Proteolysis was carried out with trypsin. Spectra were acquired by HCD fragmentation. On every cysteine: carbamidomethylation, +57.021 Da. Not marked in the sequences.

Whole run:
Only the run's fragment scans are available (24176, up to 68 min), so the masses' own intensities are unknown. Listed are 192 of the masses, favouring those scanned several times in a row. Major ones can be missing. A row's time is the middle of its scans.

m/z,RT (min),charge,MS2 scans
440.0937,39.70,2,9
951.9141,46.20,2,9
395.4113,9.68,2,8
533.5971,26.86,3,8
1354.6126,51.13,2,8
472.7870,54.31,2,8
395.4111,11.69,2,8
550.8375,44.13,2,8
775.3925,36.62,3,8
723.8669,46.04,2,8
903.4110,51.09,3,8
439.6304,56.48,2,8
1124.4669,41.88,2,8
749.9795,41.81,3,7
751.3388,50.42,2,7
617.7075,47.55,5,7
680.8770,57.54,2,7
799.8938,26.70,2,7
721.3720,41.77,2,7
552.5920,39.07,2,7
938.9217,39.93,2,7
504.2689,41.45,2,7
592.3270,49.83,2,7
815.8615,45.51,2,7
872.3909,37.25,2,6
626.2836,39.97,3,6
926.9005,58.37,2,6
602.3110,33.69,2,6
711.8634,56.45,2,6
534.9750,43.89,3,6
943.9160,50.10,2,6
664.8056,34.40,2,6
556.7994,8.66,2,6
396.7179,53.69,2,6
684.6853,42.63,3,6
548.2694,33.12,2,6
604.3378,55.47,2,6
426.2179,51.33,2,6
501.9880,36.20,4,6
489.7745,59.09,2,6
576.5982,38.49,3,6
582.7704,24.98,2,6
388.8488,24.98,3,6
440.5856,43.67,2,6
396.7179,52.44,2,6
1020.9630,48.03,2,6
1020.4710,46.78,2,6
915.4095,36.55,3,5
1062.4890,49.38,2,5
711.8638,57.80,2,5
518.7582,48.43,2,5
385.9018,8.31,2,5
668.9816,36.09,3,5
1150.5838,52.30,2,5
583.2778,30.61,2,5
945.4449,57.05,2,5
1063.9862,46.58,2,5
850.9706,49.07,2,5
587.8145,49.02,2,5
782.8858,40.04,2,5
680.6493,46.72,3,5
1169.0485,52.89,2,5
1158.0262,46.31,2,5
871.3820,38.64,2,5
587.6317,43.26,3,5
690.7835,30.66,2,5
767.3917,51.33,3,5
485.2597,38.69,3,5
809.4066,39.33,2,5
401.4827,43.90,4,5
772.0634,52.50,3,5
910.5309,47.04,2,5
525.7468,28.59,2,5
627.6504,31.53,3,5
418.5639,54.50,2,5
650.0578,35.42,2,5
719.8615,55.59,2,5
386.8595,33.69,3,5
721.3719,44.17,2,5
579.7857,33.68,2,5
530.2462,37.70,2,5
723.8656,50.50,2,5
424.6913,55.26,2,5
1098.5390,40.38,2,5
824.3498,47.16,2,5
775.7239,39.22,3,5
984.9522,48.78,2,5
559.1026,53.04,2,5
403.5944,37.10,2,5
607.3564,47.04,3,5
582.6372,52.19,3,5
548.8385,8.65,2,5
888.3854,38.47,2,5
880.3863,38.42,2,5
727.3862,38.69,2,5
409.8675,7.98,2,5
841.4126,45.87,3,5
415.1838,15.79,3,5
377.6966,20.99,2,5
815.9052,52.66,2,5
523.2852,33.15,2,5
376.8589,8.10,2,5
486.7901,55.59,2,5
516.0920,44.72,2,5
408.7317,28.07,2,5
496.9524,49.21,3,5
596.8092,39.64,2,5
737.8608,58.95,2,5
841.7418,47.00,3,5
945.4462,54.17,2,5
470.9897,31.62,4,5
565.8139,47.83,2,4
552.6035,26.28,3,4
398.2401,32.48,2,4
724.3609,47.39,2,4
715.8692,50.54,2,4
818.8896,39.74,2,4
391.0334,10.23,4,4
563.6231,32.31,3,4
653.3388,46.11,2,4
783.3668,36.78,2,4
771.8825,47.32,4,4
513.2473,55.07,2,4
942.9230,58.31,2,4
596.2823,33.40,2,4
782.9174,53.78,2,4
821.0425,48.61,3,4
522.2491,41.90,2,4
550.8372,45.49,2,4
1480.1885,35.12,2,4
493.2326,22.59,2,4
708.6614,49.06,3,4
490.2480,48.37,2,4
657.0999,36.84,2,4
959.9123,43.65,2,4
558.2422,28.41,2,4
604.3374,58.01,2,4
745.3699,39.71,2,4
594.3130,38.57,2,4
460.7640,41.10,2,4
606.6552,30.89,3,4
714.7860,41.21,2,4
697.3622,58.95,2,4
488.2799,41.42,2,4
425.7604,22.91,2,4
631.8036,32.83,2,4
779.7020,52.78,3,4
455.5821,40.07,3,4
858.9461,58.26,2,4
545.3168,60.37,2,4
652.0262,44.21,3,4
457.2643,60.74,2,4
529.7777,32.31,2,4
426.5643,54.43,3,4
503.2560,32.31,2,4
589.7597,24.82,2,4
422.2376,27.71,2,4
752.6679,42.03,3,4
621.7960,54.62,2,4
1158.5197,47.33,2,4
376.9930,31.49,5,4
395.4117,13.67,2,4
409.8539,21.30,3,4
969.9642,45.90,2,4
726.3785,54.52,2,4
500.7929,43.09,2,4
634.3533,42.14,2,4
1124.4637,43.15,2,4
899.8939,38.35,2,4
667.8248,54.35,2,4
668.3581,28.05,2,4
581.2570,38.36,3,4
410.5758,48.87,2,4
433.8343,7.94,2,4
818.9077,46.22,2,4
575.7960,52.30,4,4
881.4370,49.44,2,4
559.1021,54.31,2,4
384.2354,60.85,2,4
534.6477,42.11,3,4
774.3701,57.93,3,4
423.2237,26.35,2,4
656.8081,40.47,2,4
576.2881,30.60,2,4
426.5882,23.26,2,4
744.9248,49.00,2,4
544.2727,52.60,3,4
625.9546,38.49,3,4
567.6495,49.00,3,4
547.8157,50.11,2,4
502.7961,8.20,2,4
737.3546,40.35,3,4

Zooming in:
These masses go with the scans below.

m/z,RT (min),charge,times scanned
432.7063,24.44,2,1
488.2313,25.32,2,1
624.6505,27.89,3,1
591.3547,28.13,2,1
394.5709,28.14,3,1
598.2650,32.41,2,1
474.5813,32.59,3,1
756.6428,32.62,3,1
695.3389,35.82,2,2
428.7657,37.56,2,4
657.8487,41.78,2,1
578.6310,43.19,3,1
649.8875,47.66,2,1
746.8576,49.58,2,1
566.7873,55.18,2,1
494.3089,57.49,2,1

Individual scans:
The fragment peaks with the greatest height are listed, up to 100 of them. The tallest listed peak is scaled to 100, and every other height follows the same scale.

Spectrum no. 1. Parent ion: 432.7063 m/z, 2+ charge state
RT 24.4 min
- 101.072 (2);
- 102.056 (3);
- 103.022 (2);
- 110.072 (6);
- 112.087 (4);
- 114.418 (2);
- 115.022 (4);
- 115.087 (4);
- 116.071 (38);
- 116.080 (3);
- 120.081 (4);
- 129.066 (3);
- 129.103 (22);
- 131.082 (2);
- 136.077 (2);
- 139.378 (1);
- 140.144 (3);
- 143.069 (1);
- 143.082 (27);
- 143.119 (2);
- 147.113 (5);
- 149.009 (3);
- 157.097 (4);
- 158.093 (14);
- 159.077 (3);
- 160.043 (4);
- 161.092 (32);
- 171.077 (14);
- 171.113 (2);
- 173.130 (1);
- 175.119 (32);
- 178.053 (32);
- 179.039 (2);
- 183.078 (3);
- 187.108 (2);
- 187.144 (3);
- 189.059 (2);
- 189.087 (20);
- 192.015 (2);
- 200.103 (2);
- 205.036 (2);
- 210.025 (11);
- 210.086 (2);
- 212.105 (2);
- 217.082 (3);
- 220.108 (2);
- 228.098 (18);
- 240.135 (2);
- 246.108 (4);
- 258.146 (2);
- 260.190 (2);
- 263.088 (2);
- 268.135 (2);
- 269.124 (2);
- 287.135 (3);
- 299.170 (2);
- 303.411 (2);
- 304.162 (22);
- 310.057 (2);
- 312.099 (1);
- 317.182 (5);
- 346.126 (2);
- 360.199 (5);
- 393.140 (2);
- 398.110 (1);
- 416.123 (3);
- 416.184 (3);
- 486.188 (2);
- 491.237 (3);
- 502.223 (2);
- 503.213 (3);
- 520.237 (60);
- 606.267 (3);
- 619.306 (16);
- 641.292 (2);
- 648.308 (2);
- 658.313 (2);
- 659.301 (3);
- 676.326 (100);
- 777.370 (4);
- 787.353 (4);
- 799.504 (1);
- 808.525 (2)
Likeliest peptide: STGVSEER
Probability: 99%
Matched peaks: 175.119 = y1 +R; 304.162 = y2 +E; 520.237 = y4 +SE; 619.306 = y5 +V; 676.326 = y6 +G; 777.370 = y7 +T; 189.087 = b2 +ST; 246.108 = b3 +G; 158.093 = y1-17; 287.135 = y2-17; 502.223 = y4-18; 503.213 = y4-17; 658.313 = y6-18; 659.301 = y6-17; 171.077 = b2-18; 228.098 = b3-18; 161.092 = a2; 129.103 = int. GV-28; 131.082 = int. TG-28; 157.097 = int. GV; 159.077 = int. TG; 187.108 = int. VS; 217.082 = int. SE; 240.135 = int. TGV-18; 258.146 = int. TGV; 346.126 = int. SEE; 102.056 = Imm-E; 112.087 = Imm-R-17

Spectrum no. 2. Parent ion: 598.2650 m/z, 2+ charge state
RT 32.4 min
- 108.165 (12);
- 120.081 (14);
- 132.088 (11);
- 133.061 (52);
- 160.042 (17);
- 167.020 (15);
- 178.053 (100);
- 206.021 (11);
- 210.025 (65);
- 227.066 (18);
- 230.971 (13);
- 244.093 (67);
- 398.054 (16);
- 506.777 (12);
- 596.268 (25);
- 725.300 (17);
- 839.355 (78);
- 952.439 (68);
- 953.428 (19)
Likeliest peptide: DQINEEEYR
Probability: 99%
Matched peaks: 596.268 = y4; 839.355 = y6 +NE; 952.439 = y7 +I; 244.093 = b2 +DQ; 227.066 = b2-17

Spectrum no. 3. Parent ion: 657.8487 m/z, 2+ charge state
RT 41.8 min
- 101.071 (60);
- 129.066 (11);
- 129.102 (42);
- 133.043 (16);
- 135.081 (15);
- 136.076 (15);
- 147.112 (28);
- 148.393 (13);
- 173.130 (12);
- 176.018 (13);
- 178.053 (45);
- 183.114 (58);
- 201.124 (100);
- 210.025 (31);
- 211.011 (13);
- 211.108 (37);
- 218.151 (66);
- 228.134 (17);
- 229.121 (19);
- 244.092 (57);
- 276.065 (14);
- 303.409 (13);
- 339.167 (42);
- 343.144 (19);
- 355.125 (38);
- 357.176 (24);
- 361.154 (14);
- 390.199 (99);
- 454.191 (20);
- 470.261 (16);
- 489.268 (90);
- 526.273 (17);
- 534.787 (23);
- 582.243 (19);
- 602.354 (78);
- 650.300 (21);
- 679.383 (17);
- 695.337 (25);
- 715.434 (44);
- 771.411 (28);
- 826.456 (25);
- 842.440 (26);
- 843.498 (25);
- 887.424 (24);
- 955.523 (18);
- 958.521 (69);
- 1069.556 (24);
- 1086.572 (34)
Likeliest peptide: EVQDQLLVGDAK
Probability: 99%
Matched peaks: 147.112 = y1 +K; 218.151 = y2 +A; 390.199 = y4 +GD; 489.268 = y5 +V; 602.354 = y6 +L; 715.434 = y7 +L; 843.498 = y8 +Q; 958.521 = y9 +D; 1086.572 = y10 +Q; 229.121 = b2 +EV; 357.176 = b3 +Q; 129.102 = y1-18; 826.456 = y8-17; 1069.556 = y10-17; 534.787 = y10-18^2; 211.108 = b2-18; 339.167 = b3-18; 454.191 = b4-18; 582.243 = b5-18; 695.337 = b6-18; 201.124 = a2; 228.134 = int. VQ; 244.092 = int. QD; 470.261 = int. DQLL; 101.071 = Imm-Q

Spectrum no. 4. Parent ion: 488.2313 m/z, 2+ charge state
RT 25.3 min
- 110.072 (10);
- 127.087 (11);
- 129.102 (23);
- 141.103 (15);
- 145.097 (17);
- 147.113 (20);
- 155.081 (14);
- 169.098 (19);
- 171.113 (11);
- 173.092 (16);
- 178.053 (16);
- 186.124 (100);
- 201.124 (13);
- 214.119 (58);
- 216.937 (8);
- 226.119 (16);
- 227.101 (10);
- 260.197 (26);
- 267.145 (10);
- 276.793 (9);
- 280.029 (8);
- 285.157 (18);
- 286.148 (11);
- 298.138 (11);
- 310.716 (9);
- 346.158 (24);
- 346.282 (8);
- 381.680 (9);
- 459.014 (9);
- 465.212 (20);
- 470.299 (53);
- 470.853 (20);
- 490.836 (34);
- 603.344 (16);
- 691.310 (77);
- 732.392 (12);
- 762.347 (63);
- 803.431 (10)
Likeliest peptide: NVAPEACSK
Probability: 95%
Matched peaks: 147.113 = y1 +K; 465.212 = y4 +ACS; 691.310 = y6 +PE; 346.158 = y6^2; 762.347 = y7 +A; 381.680 = y7^2; 214.119 = b2 +NV; 285.157 = b3 +A; 129.102 = y1-18; 267.145 = b3-18; 186.124 = a2; 141.103 = int. AP-28; 169.098 = int. AP; 171.113 = int. VA; 227.101 = int. PE; 298.138 = int. APE

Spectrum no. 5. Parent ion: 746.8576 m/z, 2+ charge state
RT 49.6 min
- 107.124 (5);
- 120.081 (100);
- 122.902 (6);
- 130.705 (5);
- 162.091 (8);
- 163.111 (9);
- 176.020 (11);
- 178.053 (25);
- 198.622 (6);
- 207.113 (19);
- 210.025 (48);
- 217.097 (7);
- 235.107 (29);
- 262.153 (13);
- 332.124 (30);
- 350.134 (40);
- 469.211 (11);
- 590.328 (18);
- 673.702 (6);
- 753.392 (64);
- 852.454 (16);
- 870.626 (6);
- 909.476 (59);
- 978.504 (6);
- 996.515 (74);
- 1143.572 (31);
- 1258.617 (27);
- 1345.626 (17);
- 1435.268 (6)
Likeliest peptide: FSDFSGVYSQISR
Probability: 99%
Matched peaks: 262.153 = y2 +SR; 590.328 = y5 +SQI; 753.392 = y6 +Y; 852.454 = y7 +V; 909.476 = y8 +G; 996.515 = y9 +S; 1143.572 = y10 +F; 1258.617 = y11 +D; 1345.626 = y12 +S; 235.107 = b2 +FS; 350.134 = b3 +D; 978.504 = y9-18; 217.097 = b2-18; 332.124 = b3-18; 207.113 = a2; 120.081 = Imm-F

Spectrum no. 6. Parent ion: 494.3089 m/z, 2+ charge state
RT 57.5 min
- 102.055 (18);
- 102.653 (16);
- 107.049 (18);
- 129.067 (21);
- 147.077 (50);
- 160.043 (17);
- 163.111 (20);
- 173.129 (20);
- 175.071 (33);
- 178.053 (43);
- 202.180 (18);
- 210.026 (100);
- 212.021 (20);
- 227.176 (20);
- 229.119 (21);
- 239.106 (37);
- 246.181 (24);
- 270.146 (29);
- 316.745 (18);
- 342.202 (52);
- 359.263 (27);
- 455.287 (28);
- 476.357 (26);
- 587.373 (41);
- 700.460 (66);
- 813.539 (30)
Likeliest peptide: SSLIDILVK
Probability: 99%
Matched peaks: 246.181 = y2 +VK; 359.263 = y3 +L; 587.373 = y5 +DI; 700.460 = y6 +I; 813.539 = y7 +L; 175.071 = b2 +SS; 270.146 = b3-18; 147.077 = a2; 342.202 = int. LID; 455.287 = int. LIDI

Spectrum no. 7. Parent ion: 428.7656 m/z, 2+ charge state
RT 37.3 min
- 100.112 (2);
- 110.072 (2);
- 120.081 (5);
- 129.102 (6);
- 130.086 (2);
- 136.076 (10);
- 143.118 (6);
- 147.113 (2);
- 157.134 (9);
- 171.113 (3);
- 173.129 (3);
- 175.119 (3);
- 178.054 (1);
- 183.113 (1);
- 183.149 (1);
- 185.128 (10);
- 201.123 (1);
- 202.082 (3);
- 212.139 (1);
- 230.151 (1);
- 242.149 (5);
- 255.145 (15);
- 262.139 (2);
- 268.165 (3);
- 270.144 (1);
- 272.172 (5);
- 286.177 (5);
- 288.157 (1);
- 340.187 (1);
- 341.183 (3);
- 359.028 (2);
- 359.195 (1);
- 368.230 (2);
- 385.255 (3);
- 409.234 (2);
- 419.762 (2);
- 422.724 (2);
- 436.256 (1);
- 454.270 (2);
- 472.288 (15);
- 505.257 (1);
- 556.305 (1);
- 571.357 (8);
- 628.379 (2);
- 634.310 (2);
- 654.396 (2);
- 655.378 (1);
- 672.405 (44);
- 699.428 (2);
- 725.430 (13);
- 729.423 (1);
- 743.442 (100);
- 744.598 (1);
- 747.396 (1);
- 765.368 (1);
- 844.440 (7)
Likeliest peptide: VTIASLPR
Probability: 80%
Competing matches: something unlisted (confidence 20%)
Matched peaks: 175.119 = y1 +R; 272.172 = y2 +P; 385.255 = y3 +L; 472.288 = y4 +S; 201.123 = b2 +VT; 255.145 = y2-17; 368.230 = y3-17; 183.113 = b2-18; 454.270 = b5-18; 173.129 = a2; 419.762 = parent-18^2

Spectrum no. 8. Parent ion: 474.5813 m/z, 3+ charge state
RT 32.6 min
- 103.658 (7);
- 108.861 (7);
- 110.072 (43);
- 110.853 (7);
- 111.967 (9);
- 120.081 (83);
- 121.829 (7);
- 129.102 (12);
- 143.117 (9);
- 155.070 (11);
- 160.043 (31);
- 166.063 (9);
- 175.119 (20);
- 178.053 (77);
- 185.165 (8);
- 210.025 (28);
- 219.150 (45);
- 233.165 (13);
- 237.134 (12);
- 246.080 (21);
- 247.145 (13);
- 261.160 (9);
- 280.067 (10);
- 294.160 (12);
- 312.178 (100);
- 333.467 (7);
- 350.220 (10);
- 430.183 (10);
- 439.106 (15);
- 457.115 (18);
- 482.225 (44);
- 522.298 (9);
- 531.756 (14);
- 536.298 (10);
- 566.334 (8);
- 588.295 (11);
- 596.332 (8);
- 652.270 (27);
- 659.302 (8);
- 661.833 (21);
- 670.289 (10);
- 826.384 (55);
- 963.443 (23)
Likeliest peptide: VFIVHGVQDDHR
Probability: 99%
Matched peaks: 175.119 = y1 +R; 312.178 = y2 +H; 670.289 = y5 +QDD; 826.384 = y7 +GV; 963.443 = y8 +H; 482.225 = y8^2; 531.756 = y9^2 +V; 588.295 = y10^2 +I; 661.833 = y11^2 +F; 247.145 = b2 +VF; 652.270 = y5-18; 219.150 = a2; 233.165 = int. FI-28; 237.134 = int. VH; 261.160 = int. FI; 350.220 = int. IVH; 110.072 = Imm-H; 120.081 = Imm-F

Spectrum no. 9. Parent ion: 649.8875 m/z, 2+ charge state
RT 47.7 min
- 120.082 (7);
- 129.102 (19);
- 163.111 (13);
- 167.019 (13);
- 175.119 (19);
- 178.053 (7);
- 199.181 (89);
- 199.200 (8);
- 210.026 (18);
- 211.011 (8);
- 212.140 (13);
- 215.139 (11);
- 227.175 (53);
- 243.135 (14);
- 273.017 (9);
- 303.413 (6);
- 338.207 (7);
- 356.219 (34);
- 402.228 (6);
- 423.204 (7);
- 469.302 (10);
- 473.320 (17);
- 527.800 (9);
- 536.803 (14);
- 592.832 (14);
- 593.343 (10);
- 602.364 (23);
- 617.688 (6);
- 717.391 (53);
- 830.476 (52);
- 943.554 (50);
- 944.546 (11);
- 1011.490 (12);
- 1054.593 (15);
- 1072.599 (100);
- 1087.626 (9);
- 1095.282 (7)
Likeliest peptide: LIELLDEGLKR
Probability: 99%
Matched peaks: 175.119 = y1 +R; 473.320 = y4 +GLK; 602.364 = y5 +E; 717.391 = y6 +D; 830.476 = y7 +L; 943.554 = y8 +L; 1072.599 = y9 +E; 536.803 = y9^2; 593.343 = y10^2 +I; 227.175 = b2 +LI; 356.219 = b3 +E; 469.302 = b4 +L; 1054.593 = y9-18; 527.800 = y9-18^2; 338.207 = b3-18; 199.181 = a2; 215.139 = int. IE-28; 243.135 = int. IE

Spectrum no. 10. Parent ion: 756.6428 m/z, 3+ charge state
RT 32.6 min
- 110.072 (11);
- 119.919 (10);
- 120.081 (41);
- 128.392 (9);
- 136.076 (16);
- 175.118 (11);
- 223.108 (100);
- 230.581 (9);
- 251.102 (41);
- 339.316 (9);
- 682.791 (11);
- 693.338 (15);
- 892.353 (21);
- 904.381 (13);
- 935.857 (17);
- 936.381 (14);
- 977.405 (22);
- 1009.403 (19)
Likeliest peptide: SYFSCTSAHTCTGDGTAM[+15.9949]AAR
Probability: 90%
Matched peaks: 175.118 = y1 +R; 693.338 = y7; 682.791 = y13^2; 892.353 = y17^2; 1009.403 = y19^2 +FS; 251.102 = b2 +SY; 977.405 = y19-64^2; 223.108 = a2; 110.072 = Imm-H; 120.081 = Imm-F; 136.076 = Imm-Y

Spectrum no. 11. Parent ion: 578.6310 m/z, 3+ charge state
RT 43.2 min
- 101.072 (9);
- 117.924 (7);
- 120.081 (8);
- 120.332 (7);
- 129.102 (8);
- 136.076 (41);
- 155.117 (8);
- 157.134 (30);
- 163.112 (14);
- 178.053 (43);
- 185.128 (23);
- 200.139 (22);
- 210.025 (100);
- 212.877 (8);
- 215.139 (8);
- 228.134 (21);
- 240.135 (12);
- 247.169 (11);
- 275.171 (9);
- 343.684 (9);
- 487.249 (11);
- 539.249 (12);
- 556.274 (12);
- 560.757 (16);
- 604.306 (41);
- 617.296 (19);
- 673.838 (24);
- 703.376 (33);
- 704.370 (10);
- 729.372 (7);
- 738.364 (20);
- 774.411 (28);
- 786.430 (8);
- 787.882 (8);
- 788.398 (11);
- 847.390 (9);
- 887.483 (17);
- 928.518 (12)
Likeliest peptide: ALADNAYQIAVSNQQK
Probability: 90%
Matched peaks: 275.171 = y2 +QK; 604.306 = y5 +SNQ; 703.376 = y6 +V; 774.411 = y7 +A; 887.483 = y8 +I; 185.128 = b2 +AL; 556.274 = b6; 847.390 = b8 +YQ; 129.102 = y1-18; 343.684 = y6-17^2; 673.838 = y12-17^2; 539.249 = b6-17; 157.134 = a2; 101.072 = Imm-Q; 136.076 = Imm-Y

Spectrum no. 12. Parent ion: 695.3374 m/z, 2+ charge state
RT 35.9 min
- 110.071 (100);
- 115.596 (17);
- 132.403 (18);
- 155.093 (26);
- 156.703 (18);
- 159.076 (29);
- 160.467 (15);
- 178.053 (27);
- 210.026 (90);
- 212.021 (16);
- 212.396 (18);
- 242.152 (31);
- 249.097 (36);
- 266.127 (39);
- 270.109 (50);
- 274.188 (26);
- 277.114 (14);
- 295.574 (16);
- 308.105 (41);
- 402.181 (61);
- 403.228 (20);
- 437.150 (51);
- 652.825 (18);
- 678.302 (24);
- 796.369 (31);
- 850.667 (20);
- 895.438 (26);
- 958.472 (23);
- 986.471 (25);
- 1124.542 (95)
Likeliest peptide: HQTQVFMDEVR
Probability: 70%
Competing matches: something unlisted (confidence 30%)
Matched peaks: 274.188 = y2 +VR; 403.228 = y3 +E; 796.369 = y6 +FMD; 895.438 = y7 +V; 1124.542 = y9 +TQ; 266.127 = b2 +HQ; 249.097 = b2-17; 110.071 = Imm-H

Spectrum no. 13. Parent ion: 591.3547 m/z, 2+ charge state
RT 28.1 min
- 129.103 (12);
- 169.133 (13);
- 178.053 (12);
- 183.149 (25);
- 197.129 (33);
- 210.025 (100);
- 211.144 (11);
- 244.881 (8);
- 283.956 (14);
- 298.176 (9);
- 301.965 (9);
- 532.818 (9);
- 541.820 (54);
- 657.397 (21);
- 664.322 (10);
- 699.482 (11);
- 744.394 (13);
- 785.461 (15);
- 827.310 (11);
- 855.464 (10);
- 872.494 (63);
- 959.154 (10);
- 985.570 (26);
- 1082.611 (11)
Likeliest peptide: VPISQTGPVRK
Probability: 99%
Matched peaks: 657.397 = y6; 785.461 = y7 +Q; 872.494 = y8 +S; 985.570 = y9 +I; 1082.611 = y10 +P; 541.820 = y10^2; 197.129 = b2 +VP; 129.103 = y1-18; 855.464 = y8-17; 532.818 = y10-18^2; 169.133 = a2; 183.149 = int. PI-28; 211.144 = int. PI; 298.176 = int. PIS

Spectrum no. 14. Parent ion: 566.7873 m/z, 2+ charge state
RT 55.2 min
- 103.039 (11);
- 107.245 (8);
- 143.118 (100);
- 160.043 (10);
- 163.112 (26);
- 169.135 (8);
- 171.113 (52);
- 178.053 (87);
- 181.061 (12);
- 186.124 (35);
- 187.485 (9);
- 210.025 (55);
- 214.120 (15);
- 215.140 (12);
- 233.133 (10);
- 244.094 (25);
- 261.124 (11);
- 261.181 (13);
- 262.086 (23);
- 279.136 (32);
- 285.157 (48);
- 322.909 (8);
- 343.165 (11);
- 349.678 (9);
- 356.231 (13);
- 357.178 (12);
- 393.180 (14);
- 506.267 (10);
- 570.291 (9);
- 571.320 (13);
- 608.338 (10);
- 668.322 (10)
Likeliest peptide: GLNVDQLNM[+15.9949]L
Probability: 99%
Matched peaks: 279.136 = y2 +M[+15.9949]L; 393.180 = y3 +N; 506.267 = y4 +L; 171.113 = b2 +GL; 285.157 = b3 +N; 215.140 = y2-64; 143.118 = a2; 357.178 = int. DQL

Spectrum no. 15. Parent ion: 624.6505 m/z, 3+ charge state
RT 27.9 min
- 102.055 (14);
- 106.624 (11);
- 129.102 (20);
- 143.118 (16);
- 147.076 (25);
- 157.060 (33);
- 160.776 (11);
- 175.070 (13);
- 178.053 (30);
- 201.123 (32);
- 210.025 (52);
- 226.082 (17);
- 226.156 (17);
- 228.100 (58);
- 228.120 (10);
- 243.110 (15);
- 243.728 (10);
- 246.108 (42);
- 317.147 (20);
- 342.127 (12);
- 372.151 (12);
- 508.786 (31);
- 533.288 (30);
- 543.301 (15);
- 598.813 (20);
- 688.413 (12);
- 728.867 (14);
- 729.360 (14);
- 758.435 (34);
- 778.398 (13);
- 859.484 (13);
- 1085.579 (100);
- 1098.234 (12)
Likeliest peptide: SSAAVENQPETPKPTTSK
Probability: 90%
Matched peaks: 533.288 = y5; 758.435 = y7 +PK; 859.484 = y8 +T; 1085.579 = y10 +PE; 543.301 = y10^2; 728.867 = y13^2 +ENQ; 778.398 = y14^2 +V; 175.070 = b2 +SS; 246.108 = b3 +A; 317.147 = b4 +A; 129.102 = y1-18; 598.813 = y11-17^2; 157.060 = b2-18; 228.100 = b3-18; 147.076 = a2; 226.156 = int. PK; 243.110 = int. NQ; 372.151 = int. ENQ; 102.055 = Imm-E

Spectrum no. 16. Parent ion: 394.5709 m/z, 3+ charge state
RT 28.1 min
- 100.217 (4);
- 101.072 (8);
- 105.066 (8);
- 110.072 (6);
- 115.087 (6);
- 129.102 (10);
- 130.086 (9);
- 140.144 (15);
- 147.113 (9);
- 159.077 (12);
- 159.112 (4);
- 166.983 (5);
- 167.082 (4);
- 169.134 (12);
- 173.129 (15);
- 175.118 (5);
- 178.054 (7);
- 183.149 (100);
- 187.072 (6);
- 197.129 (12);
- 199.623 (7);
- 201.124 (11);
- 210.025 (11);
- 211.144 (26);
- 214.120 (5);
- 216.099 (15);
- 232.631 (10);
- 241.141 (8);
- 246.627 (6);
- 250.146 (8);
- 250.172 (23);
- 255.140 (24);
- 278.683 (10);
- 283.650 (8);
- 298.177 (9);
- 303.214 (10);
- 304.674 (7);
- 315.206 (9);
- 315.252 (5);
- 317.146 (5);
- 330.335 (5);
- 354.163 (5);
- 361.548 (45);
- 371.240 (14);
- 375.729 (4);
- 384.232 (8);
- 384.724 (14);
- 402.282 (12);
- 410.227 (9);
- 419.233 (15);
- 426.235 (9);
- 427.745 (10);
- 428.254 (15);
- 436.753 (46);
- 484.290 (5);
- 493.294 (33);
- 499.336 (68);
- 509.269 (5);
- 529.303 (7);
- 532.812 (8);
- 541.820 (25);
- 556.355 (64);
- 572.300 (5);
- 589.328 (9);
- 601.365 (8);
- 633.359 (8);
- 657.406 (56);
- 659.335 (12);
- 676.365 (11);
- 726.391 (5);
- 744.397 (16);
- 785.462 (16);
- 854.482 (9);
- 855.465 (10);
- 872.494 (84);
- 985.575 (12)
Same neutral mass as scan 13, in a different charge state and at about the same time. Shared peaks include scan 13's b2, y6, y7, y8, y9 and y10^2.
Likeliest peptide: VPISQTGPVRK
Probability: 99%
Matched peaks: 147.113 = y1 +K; 303.214 = y2 +R; 402.282 = y3 +V; 499.336 = y4 +P; 250.172 = y4^2; 556.355 = y5 +G; 278.683 = y5^2; 657.406 = y6 +T; 785.462 = y7 +Q; 872.494 = y8 +S; 436.753 = y8^2; 985.575 = y9 +I; 493.294 = y9^2; 541.820 = y10^2 +P; 361.548 = y10^3; 197.129 = b2 +VP; 129.102 = y1-18; 130.086 = y1-17; 384.232 = y7-18^2; 384.724 = y7-17^2; 854.482 = y8-18; 855.465 = y8-17; 427.745 = y8-18^2; 484.290 = y9-18^2; 532.812 = y10-18^2; 169.134 = a2; 159.077 = int. TG; 173.129 = int. IS-28; 183.149 = int. PI-28; 201.124 = int. IS; 211.144 = int. PI; 216.099 = int. SQ; 298.177 = int. PIS; 317.146 = int. SQT; 426.235 = int. PISQ; 101.072 = Imm-Q

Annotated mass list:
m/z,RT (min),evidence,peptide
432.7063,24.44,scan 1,STGVSEER
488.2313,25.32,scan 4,NVAPEACSK
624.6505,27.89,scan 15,SSAAVENQPETPKPTTSK
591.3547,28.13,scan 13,VPISQTGPVRK
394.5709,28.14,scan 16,VPISQTGPVRK
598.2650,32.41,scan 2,DQINEEEYR
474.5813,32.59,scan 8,VFIVHGVQDDHR
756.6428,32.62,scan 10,SYFSCTSAHTCTGDGTAM[+15.9949]AAR
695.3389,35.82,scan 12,HQTQVFMDEVR (uncertain)
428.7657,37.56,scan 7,VTIASLPR (uncertain)
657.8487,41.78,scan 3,EVQDQLLVGDAK
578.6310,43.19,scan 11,ALADNAYQIAVSNQQK
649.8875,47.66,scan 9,LIELLDEGLKR
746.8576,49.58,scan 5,FSDFSGVYSQISR
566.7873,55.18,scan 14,GLNVDQLNM[+15.9949]L
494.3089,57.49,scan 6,SSLIDILVK